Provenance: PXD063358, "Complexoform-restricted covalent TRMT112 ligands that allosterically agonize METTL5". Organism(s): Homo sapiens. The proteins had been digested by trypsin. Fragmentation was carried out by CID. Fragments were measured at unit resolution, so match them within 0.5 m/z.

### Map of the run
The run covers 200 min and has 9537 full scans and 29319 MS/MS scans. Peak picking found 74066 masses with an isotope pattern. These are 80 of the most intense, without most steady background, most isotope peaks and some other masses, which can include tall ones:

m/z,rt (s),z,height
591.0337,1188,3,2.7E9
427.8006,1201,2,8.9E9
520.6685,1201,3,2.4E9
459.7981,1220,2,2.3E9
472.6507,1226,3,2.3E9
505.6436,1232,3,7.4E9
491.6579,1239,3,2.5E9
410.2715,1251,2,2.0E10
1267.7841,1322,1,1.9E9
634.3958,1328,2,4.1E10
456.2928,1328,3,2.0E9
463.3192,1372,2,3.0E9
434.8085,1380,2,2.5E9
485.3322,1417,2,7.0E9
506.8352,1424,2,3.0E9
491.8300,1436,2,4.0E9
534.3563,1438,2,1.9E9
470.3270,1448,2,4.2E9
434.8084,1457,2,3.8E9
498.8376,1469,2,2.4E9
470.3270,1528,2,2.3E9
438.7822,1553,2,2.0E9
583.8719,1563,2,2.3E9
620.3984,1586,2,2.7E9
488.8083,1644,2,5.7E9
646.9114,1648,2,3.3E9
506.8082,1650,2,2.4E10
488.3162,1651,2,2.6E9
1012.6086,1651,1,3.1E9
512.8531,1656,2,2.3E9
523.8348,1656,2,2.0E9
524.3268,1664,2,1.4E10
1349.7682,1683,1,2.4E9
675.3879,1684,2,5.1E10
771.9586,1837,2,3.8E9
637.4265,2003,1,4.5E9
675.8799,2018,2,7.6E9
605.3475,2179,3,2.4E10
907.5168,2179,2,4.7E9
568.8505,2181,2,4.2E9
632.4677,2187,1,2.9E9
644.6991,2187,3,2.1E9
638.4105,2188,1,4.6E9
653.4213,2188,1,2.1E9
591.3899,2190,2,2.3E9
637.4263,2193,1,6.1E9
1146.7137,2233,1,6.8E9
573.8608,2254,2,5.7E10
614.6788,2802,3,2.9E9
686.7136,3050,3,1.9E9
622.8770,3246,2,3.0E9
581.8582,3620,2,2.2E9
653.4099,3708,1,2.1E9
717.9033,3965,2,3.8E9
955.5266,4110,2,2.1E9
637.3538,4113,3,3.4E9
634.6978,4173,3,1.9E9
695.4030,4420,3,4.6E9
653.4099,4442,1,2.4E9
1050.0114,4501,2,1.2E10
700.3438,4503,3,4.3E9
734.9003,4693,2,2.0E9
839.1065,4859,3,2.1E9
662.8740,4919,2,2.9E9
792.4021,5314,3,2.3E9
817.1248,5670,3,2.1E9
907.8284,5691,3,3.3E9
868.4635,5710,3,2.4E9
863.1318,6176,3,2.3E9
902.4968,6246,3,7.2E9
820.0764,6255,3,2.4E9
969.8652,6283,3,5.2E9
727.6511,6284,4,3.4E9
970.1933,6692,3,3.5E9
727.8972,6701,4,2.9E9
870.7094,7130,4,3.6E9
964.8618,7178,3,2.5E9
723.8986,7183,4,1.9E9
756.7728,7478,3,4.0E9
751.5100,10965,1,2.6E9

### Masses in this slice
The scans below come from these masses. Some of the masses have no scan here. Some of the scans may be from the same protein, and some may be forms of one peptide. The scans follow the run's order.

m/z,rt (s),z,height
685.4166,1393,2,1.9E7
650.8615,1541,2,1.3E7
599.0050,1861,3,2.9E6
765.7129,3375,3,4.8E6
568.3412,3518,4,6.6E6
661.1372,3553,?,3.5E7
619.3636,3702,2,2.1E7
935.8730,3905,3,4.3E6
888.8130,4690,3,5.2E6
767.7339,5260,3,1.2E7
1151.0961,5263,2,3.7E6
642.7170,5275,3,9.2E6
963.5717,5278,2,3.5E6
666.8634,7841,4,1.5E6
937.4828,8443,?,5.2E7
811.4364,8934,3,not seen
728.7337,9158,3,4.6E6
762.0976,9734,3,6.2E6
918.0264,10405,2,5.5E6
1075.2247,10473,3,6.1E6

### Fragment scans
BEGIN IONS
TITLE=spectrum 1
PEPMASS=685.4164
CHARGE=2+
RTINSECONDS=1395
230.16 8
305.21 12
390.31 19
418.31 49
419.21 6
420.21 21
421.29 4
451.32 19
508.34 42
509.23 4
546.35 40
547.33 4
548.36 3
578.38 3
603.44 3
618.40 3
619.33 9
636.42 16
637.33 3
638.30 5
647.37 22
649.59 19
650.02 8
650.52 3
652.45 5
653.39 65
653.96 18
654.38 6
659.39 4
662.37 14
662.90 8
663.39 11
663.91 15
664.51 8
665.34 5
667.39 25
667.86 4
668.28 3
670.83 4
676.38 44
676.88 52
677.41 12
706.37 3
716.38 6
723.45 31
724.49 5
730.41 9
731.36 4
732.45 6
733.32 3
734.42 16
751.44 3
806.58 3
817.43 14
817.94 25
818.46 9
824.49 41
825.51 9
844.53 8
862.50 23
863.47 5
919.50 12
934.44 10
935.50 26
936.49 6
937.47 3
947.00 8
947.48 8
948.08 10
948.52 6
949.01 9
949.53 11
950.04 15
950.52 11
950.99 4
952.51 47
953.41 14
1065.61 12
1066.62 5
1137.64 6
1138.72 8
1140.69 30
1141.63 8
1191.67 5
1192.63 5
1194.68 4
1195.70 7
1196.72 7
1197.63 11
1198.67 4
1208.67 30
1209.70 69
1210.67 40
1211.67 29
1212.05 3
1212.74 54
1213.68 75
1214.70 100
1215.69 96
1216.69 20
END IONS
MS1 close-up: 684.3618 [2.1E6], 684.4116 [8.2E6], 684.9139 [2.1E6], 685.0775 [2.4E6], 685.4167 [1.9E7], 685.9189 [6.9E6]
What each peak is:
676.88: precursor-H2O++
418.31: b1
952.51: y6
508.34: y2
824.49: y5
546.35: b2
723.45: y4
935.50: y6-NH3
862.50: b5
647.37: b3
390.31: a1
451.32: y1
734.42: b4
636.42: y3
953.41: y6 isotope
919.50: b6
619.33: a3 or y3-NH3
825.51: y5 isotope
844.53: b5-H2O
936.49: y6-NH3 isotope
716.38: b4-H2O
419.21: b1 isotope
863.47: b5 isotope
724.49: y4 isotope
547.33: b2 isotope
509.23: y2 isotope
637.33: y3 isotope
618.40: y3-H2O
Top candidate: [TMTpro]-LQTSQGK[TMTpro]
Reliability: confident, 99%
Other contenders: -

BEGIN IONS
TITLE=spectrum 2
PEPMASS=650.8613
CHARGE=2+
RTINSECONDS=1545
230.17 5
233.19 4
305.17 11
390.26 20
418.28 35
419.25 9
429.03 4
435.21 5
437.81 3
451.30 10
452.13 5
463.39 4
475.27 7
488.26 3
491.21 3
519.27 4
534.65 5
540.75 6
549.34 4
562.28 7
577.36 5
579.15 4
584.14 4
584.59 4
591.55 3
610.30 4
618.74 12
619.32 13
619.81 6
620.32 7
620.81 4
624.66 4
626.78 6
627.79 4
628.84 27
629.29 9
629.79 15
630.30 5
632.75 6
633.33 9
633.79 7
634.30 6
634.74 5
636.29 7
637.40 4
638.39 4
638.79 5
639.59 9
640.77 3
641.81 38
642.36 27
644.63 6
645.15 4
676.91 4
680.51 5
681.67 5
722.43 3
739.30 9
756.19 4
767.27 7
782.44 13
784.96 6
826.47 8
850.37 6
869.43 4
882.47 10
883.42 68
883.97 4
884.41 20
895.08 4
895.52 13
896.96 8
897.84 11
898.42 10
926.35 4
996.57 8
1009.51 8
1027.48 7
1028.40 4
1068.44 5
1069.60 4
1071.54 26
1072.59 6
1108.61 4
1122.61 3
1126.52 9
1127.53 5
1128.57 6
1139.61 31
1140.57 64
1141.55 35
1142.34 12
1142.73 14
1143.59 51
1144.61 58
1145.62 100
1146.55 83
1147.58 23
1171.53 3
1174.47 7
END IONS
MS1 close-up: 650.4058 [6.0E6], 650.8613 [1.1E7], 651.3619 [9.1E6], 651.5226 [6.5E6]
What each peak is:
883.42: y9
641.81: precursor-H2O++
418.28: b1
390.26: a1
782.44: b5
619.32: b4
419.25: b1 isotope
1126.52: b9
739.30: y7
826.47: y8
1009.51: b8-H2O
1027.48: b8
475.27: b2
562.28: b3
1127.53: b9 isotope
1028.40: b8 isotope
926.35: b7
869.43: b6
1108.61: b9-H2O
519.27: y5
722.43: y7-NH3
Top candidate: [TMTpro]-IGSGYSGTVR
Reliability: confident, 99%
Other contenders: -

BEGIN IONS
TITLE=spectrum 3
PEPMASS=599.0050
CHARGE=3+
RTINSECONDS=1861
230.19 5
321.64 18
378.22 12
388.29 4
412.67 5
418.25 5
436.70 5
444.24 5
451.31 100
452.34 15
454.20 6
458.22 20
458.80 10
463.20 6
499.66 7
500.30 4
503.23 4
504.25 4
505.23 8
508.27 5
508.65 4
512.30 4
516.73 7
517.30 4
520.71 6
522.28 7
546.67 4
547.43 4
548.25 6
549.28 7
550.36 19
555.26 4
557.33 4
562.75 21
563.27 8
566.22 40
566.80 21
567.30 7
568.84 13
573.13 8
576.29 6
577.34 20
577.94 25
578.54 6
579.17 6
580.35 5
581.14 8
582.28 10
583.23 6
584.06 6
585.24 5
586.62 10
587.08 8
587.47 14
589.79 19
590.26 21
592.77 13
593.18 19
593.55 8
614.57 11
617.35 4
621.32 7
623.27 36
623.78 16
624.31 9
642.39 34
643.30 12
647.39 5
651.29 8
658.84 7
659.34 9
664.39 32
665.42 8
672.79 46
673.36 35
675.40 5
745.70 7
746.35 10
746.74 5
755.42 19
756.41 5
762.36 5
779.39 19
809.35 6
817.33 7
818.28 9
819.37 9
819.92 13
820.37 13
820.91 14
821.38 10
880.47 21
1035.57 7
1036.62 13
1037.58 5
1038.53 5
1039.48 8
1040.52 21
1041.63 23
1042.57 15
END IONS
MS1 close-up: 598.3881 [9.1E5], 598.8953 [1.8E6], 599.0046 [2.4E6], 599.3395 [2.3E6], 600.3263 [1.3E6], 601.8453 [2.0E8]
What each peak is:
451.31: y1
672.79: b9++
566.22: b7++
623.27: b8++
642.39: b3
664.39: y3
1040.52: y6
880.47: y5
577.34: y7++
458.22: b5++
593.18: precursor-H2O+++
550.36: y2
755.42: b4
779.39: y4
321.64: b3++
452.34: y1 isotope
378.22: b4++
643.30: b3 isotope
505.23: b2
665.42: y3 isotope
520.71: y6++
647.39: y3-NH3
762.36: y4-NH3
418.25: b1
756.41: b4 isotope
Top candidate: [TMTpro]-ISHIC[Carbamidomethyl]TDNVK[TMTpro]
Reliability: confident, 99%
Other contenders: -

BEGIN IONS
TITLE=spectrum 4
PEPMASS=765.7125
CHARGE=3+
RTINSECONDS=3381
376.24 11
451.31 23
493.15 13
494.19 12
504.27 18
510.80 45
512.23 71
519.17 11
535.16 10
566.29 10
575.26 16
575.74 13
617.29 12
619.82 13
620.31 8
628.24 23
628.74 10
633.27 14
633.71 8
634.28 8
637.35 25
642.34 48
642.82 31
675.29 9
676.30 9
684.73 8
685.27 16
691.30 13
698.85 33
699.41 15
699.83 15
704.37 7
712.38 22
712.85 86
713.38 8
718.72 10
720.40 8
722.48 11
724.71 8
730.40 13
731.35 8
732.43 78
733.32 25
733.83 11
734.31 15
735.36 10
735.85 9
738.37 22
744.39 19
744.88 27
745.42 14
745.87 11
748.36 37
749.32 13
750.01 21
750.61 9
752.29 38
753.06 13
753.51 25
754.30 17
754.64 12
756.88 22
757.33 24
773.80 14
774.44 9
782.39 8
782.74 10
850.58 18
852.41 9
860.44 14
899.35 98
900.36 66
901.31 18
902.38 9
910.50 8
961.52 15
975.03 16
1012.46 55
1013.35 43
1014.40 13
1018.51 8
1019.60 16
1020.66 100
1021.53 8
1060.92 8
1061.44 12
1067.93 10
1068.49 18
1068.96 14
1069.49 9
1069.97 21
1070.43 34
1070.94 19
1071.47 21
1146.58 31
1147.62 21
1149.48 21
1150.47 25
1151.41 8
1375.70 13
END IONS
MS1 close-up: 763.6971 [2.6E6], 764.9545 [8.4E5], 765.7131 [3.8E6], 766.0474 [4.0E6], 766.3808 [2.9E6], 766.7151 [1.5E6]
What each peak is:
899.35: y7
732.43: b4
900.36: y7 isotope
1012.46: y8
642.34: b9++
1013.35: y8 isotope
752.29: y6
698.85: b10++
1146.58: b8
733.32: b4 isotope
1149.48: y9
1147.62: b8 isotope
504.27: b2
961.52: b6
860.44: b5
493.15: y4
575.74: y9++
617.29: b3
376.24: b1
852.41: b12++
1018.51: b7
782.39: y13++
1060.92: b16++
704.37: a4
Top candidate: [TMTpro]-AQLDQTGQHLFC[Carbamidomethyl]VC[Carbamidomethyl]GTR
Reliability: confident, 99%
Other contenders: -

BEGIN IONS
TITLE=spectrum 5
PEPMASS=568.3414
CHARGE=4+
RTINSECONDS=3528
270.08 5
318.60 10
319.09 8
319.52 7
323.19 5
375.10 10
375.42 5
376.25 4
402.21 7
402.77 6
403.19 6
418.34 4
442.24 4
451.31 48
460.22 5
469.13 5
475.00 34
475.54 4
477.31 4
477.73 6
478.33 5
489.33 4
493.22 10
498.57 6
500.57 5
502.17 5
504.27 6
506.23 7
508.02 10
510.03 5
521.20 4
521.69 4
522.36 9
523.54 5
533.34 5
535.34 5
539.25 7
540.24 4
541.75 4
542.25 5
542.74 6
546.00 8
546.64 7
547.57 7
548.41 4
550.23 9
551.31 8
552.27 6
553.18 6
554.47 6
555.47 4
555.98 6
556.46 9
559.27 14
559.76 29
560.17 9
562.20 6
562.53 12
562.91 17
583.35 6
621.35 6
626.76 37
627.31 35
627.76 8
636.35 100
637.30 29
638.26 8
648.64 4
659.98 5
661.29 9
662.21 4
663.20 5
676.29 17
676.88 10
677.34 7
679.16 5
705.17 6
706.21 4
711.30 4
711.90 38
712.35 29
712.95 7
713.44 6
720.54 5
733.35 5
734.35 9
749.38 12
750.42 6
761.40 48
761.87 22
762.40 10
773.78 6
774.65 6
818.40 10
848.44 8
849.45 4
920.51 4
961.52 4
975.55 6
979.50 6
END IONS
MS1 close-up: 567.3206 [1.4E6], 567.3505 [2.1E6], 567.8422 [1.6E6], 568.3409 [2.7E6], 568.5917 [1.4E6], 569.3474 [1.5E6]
What each peak is:
636.35: y5
761.40: b9++
711.90: b8++
626.76: b6++
637.30: y5 isotope
676.29: b7++
562.53: b5++
749.38: y6
818.40: b10++
522.36: y4-NH3
848.44: y7
402.21: y3
539.25: y4
750.42: y6 isotope
849.45: y7 isotope
Top candidate: [TMTpro]-TK[TMTpro]DGLEVAVLPHNIR
Reliability: confident, 99%
Other contenders: -

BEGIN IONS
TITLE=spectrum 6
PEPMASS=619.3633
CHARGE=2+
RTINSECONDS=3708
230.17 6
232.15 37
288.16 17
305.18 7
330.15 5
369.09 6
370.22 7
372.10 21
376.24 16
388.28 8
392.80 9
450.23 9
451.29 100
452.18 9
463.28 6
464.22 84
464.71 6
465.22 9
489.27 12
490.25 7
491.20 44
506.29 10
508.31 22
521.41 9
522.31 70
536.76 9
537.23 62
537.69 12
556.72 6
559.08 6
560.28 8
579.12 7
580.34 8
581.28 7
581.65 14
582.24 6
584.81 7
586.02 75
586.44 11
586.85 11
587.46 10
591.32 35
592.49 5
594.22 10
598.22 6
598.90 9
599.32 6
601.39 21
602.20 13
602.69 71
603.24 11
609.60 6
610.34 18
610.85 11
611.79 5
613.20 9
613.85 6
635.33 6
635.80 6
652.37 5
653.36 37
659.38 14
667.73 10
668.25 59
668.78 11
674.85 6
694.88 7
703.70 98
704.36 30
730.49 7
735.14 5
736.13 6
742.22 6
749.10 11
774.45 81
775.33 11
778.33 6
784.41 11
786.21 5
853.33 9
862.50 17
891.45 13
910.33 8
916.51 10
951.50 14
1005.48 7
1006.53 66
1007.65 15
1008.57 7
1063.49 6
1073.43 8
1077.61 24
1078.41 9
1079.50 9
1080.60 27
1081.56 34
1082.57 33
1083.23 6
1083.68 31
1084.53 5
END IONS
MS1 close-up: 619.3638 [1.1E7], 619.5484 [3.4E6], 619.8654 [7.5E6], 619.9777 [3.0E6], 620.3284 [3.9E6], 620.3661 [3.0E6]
What each peak is:
464.22: y4
774.45: b5
610.34: precursor-H2O++
862.50: y8
376.24: b1
659.38: b4
489.27: b2
775.33: b5 isotope
916.51: b7
560.28: b3
305.18: y2-NH3
579.12: y5
1063.49: b8
Top candidate: [TMTpro]-ALAVDAAFR
Reliability: probable, 90%
Other contenders: -

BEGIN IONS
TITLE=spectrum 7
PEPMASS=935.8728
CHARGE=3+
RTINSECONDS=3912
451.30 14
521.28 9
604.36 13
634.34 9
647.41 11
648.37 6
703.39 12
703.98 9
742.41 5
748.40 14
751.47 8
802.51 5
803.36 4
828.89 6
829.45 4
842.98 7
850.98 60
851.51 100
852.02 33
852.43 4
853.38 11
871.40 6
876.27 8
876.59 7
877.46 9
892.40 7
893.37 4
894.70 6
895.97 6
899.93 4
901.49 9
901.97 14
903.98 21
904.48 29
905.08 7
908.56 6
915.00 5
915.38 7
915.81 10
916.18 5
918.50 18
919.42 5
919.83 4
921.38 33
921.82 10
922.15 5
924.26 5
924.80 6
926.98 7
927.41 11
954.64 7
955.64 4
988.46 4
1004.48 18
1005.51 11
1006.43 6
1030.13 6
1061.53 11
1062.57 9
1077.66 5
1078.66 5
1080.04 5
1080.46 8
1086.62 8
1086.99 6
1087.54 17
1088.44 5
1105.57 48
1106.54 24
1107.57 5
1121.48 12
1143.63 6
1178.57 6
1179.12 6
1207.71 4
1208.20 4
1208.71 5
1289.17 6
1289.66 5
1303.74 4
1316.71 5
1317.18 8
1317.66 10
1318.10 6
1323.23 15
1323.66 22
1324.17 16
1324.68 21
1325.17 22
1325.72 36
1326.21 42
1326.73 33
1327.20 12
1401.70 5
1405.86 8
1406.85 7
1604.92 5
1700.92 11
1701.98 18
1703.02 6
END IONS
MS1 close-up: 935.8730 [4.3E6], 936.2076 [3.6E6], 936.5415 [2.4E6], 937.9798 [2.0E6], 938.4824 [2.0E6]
What each peak is:
851.51: y13++
1105.57: b7
1106.54: b7 isotope
1004.48: b6
1087.54: b7-H2O
901.97: y14++
748.40: b4
451.30: y1
604.36: y8++
703.39: y10++
647.41: y3
1005.51: b6 isotope
1700.92: y13
634.34: b3
521.28: b2
1405.86: y10
1086.62: y17++
1406.85: y10 isotope
876.59: b5
954.64: y6
648.37: y3 isotope
1088.44: b7-H2O isotope
802.51: y12++
1080.04: b17++
955.64: y6 isotope
Top candidate: [TMTpro]-SEINQQTPPTPTPRPPLPVK[TMTpro]
Reliability: confident, 99%
Other contenders: -

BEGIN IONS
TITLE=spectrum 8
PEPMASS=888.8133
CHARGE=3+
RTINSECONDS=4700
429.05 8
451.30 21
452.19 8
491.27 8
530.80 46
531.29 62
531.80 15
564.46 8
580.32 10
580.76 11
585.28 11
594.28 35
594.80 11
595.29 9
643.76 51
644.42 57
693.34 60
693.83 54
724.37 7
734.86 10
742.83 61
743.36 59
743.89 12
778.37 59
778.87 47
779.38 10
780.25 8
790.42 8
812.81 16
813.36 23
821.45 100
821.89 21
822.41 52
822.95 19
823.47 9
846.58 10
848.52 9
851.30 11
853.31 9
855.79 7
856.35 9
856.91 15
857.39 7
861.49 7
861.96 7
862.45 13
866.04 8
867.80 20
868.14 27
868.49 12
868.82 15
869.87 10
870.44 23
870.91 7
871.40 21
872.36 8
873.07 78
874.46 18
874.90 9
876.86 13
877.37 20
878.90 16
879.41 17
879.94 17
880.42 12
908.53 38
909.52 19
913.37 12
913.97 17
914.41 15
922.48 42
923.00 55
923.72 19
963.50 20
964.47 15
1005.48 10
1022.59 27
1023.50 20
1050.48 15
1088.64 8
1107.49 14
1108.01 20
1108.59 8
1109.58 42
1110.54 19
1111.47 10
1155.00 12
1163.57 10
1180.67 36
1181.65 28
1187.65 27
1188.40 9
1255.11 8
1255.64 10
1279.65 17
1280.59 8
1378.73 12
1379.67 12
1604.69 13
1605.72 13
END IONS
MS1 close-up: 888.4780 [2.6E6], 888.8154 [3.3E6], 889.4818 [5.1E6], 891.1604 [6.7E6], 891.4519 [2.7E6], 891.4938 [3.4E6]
What each peak is:
821.45: y4
742.83: b11++
693.34: b10++
778.37: b12++
643.76: b9++
1109.58: y7
922.48: b15++
908.53: y5
1180.67: y8
594.28: b8++ or a3
1181.65: y8 isotope
1187.65: b8
1022.59: y6
451.30: y1
821.89: b13++
963.50: b6
1023.50: y6 isotope
1110.54: y7 isotope
909.52: y5 isotope
1279.65: y9
878.90: b14++
964.47: b6 isotope
1050.48: b7 or y17++
1107.49: b18++ or y18++
1379.67: y10 isotope
1378.73: y10
1163.57: y8-NH3
848.52: b5
1280.59: y9 isotope
564.46: y2
724.37: y3
Top candidate: [TMTpro]-FLGPEDSHVVVASNSPC[Carbamidomethyl]LK[TMTpro]
Reliability: confident, 99%
Other contenders: -

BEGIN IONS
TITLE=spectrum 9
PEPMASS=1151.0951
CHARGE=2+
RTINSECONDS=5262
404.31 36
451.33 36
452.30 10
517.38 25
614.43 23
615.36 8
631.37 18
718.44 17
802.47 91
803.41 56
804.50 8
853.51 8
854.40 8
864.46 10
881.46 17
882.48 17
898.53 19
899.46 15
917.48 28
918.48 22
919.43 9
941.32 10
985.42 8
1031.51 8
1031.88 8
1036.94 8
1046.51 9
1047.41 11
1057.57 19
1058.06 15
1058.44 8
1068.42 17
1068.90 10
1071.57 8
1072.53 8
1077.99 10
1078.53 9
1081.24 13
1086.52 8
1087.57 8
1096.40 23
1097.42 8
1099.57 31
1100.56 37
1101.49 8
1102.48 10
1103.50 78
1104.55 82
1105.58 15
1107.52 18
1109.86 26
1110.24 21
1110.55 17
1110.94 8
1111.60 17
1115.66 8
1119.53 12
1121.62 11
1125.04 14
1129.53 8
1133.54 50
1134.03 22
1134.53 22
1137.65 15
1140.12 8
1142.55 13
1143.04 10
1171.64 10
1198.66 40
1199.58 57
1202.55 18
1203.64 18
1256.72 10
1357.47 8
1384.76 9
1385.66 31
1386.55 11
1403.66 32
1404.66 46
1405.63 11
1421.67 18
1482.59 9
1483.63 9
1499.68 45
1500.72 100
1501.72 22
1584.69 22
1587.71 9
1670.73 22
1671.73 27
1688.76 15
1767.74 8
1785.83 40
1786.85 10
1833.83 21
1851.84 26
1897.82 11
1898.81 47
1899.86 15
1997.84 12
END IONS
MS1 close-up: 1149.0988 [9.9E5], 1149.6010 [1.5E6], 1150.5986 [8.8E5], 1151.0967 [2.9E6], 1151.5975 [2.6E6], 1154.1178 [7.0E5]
What each peak is:
802.47: y4
1103.50: y7
803.41: y4 isotope
1499.68: b10
1198.66: b7
451.33: y1
404.31: b1
1403.66: y9-NH3
1099.57: b6
917.48: y5
1671.73: y11 isotope
517.38: b2
614.43: y2 or b3-NH3
1670.73: y11
1833.83: b13-NH3
1202.55: y8
631.37: b3
718.44: b4
881.46: b5
1897.82: y13
452.30: y1 isotope
864.46: b5-NH3
1384.76: b9
1046.51: y6
1086.52: y7-NH3
1071.57: a6
853.51: a5
Top candidate: [TMTpro]-VLNSYW[Dioxidation]VGEDSTYK[TMTpro]
Reliability: probable, 90%
Other contenders: -

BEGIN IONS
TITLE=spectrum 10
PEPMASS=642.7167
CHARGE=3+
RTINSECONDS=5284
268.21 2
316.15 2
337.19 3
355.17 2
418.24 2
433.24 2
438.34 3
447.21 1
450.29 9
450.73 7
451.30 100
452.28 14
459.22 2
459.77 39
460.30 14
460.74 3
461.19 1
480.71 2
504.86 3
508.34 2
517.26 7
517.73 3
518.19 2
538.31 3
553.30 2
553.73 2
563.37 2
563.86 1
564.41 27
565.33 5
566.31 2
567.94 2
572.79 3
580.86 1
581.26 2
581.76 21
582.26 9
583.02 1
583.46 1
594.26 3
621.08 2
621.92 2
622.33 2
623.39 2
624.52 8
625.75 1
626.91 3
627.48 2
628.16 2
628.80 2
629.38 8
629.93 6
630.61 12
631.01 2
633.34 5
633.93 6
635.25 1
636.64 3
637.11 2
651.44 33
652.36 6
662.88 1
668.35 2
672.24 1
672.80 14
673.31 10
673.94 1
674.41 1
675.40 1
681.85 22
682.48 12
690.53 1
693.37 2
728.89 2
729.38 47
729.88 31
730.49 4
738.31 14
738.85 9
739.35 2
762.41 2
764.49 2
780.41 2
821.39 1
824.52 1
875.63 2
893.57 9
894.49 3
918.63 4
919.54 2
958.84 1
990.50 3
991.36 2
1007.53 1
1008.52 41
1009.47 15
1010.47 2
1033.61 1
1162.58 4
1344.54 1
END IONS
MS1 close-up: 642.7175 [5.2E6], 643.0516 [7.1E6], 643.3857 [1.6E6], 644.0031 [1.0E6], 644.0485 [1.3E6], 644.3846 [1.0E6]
What each peak is:
451.30: y1
729.38: b12-H2O++
1008.52: b7
459.77: y6++
651.44: y3
564.41: y2
681.85: b11++
581.76: b9++
1009.47: b7 isotope
452.28: y1 isotope
672.80: b11-H2O++
738.31: b12++
893.57: b6
629.38: b10-H2O++
517.26: y7++
652.36: y3 isotope
565.33: y2 isotope
633.34: y3-H2O
918.63: y6
1162.58: b9
572.79: b9-H2O++
438.34: b6-H2O++
504.86: b7++
990.50: b7-H2O
894.49: b6 isotope
780.41: b5
919.54: y6 isotope
693.37: b4
508.34: y7-H2O++
991.36: b7-H2O isotope
1033.61: y7
Top candidate: [TMTpro]-LTSSSIDPGLSIK[TMTpro]
Reliability: confident, 99%
Other contenders: -

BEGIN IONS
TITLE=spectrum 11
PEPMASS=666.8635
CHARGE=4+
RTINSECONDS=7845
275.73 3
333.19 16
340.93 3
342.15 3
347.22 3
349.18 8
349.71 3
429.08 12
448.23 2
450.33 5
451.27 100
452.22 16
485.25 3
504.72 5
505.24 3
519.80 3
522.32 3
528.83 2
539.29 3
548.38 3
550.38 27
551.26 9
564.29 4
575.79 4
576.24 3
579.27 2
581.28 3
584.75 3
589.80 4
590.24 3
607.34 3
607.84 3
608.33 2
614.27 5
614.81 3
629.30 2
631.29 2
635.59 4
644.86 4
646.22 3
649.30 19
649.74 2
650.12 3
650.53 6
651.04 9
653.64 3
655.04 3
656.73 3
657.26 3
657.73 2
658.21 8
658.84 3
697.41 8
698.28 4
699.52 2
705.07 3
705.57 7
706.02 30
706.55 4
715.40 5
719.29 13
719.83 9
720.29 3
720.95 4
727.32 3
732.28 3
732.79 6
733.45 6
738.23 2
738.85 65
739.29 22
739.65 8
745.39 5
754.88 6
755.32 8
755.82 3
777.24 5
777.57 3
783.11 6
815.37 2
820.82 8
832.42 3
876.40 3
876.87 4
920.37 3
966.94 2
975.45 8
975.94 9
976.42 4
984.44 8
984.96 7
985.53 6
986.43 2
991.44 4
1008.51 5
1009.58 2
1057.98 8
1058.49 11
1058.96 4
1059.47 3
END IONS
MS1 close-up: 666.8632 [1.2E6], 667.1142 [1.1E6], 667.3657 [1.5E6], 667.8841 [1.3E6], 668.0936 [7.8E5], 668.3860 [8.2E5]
What each peak is:
451.27: y1
550.38: y2
452.22: y1 isotope
719.29: b10++
1058.49: b16++
975.94: b15-H2O++ or b15-NH3++
551.26: y2 isotope
697.41: y3
984.44: b15++
1008.51: b6
698.28: y3 isotope
1009.58: b6 isotope
Top candidate: [TMTpro]-AIQDYLSTQLAQDSEFVK[TMTpro]
Reliability: probable, 90%
Other contenders: -

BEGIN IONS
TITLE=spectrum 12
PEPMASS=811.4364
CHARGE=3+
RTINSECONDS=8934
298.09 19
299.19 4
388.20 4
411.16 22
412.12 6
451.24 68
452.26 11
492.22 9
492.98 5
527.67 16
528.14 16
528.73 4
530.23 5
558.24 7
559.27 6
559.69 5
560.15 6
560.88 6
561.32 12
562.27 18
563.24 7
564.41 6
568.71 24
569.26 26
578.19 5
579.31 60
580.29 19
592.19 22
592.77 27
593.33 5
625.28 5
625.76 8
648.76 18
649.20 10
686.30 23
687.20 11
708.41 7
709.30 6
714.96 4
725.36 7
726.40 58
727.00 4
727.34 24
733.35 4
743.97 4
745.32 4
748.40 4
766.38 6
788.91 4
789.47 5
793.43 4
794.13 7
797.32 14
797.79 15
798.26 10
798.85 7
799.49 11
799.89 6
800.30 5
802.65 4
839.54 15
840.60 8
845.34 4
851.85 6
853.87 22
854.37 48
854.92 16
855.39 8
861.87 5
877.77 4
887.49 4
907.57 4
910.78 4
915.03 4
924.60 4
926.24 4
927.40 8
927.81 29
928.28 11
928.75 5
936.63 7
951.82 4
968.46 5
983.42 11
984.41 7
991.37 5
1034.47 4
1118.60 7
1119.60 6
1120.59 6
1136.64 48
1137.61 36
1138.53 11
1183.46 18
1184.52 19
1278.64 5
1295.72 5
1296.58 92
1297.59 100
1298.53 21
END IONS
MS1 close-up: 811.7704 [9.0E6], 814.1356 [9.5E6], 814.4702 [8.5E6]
What each peak is:
1296.58: b8
451.24: y1
579.31: y2
726.40: y3
1136.64: y7
854.37: b4 or y12++
1137.61: y7 isotope
927.81: b13++
592.77: b7++
569.26: y7++
853.87: b12++
580.29: y2 isotope
648.76: b8++
562.27: y2-NH3
1183.46: b7
527.67: b6++
797.79: b11++
839.54: y4
561.32: y2-H2O
452.26: y1 isotope
983.42: b5
492.22: b5++
840.60: y4 isotope
984.41: b5 isotope
563.24: y2-NH3 isotope
1118.60: y7-H2O
968.46: y5
625.28: y8++
Top candidate: [TMTpro]-SFWEEAELPAELFQK[TMTpro]
Reliability: confident, 99%
Other contenders: -

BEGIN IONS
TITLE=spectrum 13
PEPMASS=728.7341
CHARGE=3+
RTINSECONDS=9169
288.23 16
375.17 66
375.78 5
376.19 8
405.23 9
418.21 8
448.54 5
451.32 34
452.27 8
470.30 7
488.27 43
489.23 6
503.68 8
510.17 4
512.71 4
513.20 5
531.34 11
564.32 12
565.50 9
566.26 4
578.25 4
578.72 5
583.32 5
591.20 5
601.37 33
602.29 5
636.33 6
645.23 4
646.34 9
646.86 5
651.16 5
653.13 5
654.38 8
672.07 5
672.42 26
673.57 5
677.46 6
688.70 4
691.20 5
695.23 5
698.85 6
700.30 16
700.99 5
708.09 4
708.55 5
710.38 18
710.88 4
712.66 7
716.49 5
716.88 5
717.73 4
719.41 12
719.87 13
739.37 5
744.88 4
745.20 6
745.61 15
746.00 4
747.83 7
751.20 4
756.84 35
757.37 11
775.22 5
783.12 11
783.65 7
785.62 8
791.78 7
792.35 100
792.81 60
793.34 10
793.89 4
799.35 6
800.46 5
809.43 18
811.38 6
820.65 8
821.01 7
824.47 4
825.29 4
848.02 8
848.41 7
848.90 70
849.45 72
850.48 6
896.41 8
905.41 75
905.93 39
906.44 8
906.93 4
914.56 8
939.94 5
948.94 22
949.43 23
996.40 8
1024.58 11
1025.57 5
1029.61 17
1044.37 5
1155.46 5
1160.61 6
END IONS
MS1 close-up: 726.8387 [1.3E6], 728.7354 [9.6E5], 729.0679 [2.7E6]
What each peak is:
792.35: b11++
905.41: b13++
848.90: b12++
375.17: y3
488.27: y4
756.84: b10++
601.37: y5
672.42: y6
949.43: b14++
809.43: b4
1029.61: y9
288.23: y2
700.30: b9++
1024.58: b6
531.34: b2
405.23: b4++
646.34: b3
914.56: y8
654.38: y6-H2O
418.21: b1
470.30: y4-H2O
489.23: y4 isotope
1160.61: y10
1025.57: b6 isotope
673.57: y6 isotope
583.32: y5-H2O
602.29: y5 isotope
Top candidate: [TMTpro]-IIDYSQMDELALLSLR
Reliability: confident, 99%
Other contenders: -

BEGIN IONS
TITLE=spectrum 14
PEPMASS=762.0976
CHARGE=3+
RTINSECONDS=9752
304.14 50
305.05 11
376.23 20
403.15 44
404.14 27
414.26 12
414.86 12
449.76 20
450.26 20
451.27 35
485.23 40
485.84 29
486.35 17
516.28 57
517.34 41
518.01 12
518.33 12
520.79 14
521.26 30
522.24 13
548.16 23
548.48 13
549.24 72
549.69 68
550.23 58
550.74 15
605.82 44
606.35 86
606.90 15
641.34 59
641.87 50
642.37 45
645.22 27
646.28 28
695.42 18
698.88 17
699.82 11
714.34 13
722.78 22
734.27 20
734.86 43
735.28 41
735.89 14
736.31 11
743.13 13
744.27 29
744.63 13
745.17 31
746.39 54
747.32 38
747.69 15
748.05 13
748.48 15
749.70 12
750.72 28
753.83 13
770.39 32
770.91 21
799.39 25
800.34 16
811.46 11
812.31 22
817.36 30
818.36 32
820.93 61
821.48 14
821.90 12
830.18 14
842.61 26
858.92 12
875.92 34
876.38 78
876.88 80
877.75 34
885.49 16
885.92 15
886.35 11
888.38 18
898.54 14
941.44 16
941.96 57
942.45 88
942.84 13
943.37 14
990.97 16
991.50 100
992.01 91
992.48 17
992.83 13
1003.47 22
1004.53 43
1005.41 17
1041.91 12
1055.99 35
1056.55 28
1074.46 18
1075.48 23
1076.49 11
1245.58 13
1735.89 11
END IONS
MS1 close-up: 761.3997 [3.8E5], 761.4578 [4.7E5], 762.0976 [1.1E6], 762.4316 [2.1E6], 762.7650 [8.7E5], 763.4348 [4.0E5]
What each peak is:
991.50: b19++
606.35: b11++
549.24: b10++
820.93: b16++
641.34: b12++
516.28: y4
941.96: b18++
746.39: y6
304.14: y2
403.15: y3
734.86: b14++
1055.99: b20++
875.92: b17-H2O++
770.39: b15++
817.36: y7
645.22: y5
842.61: y17++
799.39: y7-H2O or a6
1003.47: y9
376.23: b1
888.38: y8
1074.46: y10
698.88: b13++
885.49: b17++
898.54: b7
714.34: b5
811.46: b16-H2O++
Top candidate: [TMTpro]-APGALLAAAGLADAATEIVER
Reliability: probable, 90%
Other contenders: -

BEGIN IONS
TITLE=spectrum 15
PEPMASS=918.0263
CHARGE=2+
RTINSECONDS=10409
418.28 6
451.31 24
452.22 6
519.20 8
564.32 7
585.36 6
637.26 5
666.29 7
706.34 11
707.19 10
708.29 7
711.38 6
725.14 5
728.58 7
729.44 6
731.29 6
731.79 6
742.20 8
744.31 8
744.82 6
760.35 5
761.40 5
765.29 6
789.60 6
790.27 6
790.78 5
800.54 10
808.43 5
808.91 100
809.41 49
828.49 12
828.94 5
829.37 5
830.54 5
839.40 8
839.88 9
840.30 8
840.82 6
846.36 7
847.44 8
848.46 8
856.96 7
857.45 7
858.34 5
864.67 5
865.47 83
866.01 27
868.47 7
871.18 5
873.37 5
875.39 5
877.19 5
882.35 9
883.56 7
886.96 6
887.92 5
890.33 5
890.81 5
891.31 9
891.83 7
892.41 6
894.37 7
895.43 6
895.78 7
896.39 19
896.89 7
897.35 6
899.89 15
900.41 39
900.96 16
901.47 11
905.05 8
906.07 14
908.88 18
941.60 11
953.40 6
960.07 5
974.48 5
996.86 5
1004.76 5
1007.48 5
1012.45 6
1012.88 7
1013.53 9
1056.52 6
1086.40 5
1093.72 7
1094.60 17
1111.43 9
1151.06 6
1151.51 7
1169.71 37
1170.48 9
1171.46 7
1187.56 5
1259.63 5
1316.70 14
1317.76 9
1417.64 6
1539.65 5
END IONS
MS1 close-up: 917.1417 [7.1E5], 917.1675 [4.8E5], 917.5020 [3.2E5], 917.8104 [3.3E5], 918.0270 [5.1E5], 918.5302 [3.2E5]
What each peak is:
1169.71: b8
908.88: precursor-H2O++
1316.70: y12
828.49: b5
941.60: b6
800.54: a5
1317.76: y12 isotope
519.20: y5
894.37: y8
666.29: y6
711.38: b4-H2O
418.28: b1
1417.64: y13
765.29: y7
1007.48: y9
Top candidate: [TMTpro]-LTPLVLEVFGNEIS
Reliability: probable, 90%
Other contenders: -

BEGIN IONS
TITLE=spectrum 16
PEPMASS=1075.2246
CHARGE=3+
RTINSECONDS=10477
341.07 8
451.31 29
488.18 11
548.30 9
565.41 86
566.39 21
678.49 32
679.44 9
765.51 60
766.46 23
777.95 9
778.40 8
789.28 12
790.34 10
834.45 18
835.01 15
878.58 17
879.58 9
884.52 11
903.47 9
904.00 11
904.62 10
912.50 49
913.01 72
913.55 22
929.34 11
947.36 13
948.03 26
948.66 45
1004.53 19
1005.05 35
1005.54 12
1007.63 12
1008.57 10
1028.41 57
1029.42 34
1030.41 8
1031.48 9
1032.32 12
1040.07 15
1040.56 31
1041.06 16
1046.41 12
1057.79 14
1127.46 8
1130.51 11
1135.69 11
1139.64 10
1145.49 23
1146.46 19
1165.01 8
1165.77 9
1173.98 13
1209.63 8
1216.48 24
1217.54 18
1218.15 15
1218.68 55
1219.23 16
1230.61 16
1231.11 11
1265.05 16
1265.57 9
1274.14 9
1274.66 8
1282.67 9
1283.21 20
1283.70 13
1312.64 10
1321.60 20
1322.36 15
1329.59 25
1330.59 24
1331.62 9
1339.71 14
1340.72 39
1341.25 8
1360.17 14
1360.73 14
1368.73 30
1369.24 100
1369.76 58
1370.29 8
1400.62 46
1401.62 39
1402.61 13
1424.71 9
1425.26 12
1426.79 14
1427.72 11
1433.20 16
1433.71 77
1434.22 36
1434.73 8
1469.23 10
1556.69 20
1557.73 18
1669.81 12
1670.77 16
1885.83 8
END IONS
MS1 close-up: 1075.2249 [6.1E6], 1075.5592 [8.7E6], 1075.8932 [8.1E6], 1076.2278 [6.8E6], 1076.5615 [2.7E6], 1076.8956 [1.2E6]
What each peak is:
1369.24: y24++
565.41: y2
1433.71: y25++
913.01: y14++
765.51: y4
1028.41: b11-H2O
1218.68: y21++
1400.62: b15
1340.72: y23++
1401.62: b15 isotope
1005.05: y16++
1029.42: b11-H2O isotope
678.49: y3
1040.56: y17++
451.31: y1
948.03: y15++
1329.59: b14
1330.59: b14 isotope
1216.48: b13
766.46: y4 isotope
1145.49: b12
566.39: y2 isotope
1556.69: b17
1283.21: y22++
1146.46: b12 isotope
1217.54: b13 isotope
1557.73: b17 isotope
834.45: y12++
878.58: y5
1426.79: y10
1339.71: y9
947.36: b10
1046.41: b11
789.28: b8
1669.81: b18
1007.63: y6
488.18: b5
1427.72: y10 isotope
1135.69: y7
929.34: b10-H2O
1139.64: y19++
1469.23: y26++
777.95: y11++
879.58: y5 isotope
548.30: y2-NH3
679.44: y3 isotope
1127.46: b12-H2O
Top candidate: [Acetyl]-ASSAEGDEGTVVALAGVLQSGFQELSLNK[TMTpro]
Reliability: confident, 99%
Other contenders: -

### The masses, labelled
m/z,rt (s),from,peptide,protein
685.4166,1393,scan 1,[TMTpro]-LQTSQGK[TMTpro],INPP5D
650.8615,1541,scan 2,[TMTpro]-IGSGYSGTVR,MYCBP2
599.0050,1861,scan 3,[TMTpro]-ISHIC[Carbamidomethyl]TDNVK[TMTpro],INPP5D
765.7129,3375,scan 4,[TMTpro]-AQLDQTGQHLFC[Carbamidomethyl]VC[Carbamidomethyl]GTR,TBL3
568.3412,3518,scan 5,[TMTpro]-TK[TMTpro]DGLEVAVLPHNIR,PDCD11
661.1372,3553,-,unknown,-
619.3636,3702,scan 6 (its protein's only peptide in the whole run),[TMTpro]-ALAVDAAFR,SAC3D1 (rests on one peptide)
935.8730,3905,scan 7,[TMTpro]-SEINQQTPPTPTPRPPLPVK[TMTpro],INPP5D
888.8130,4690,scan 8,[TMTpro]-FLGPEDSHVVVASNSPC[Carbamidomethyl]LK[TMTpro],TBL3
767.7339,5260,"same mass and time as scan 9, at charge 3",[TMTpro]-VLNSYW[Dioxidation]VGEDSTYK[TMTpro],RPL15
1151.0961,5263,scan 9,[TMTpro]-VLNSYW[Dioxidation]VGEDSTYK[TMTpro],RPL15
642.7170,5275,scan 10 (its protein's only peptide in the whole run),[TMTpro]-LTSSSIDPGLSIK[TMTpro],DNTTIP2 (rests on one peptide)
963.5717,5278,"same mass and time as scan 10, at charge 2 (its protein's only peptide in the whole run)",[TMTpro]-LTSSSIDPGLSIK[TMTpro],DNTTIP2 (rests on one peptide)
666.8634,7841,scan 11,[TMTpro]-AIQDYLSTQLAQDSEFVK[TMTpro],INPP5D
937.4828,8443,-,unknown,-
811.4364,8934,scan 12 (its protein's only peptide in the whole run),[TMTpro]-SFWEEAELPAELFQK[TMTpro],DNA2 (rests on one peptide)
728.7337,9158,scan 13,[TMTpro]-IIDYSQMDELALLSLR,PDCD11
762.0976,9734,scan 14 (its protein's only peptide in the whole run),[TMTpro]-APGALLAAAGLADAATEIVER,VPS51 (rests on one peptide)
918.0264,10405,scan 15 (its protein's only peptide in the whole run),[TMTpro]-LTPLVLEVFGNEIS,VDR (rests on one peptide)
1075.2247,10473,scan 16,[Acetyl]-ASSAEGDEGTVVALAGVLQSGFQELSLNK[TMTpro],LPCAT3

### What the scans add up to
- Scans 1, 3, 7 and 11: 4 peptides of Phosphatidylinositol 3,4,5-trisphosphate 5-phosphatase 1 (INPP5D, Q92835). These scans cover residues 183-200, 502-511, 853-859 and 1127-1146 of its 1189 residues.
- Scans 4 and 8: 2 peptides of Transducin beta-like protein 3 (TBL3, Q12788). These scans cover residues 30-46 and 342-360 of its 808 residues.
- Scans 5 and 13: 2 peptides of Protein RRP5 homolog (PDCD11, Q14690). These scans cover residues 421-436 and 647-661 of its 1871 residues.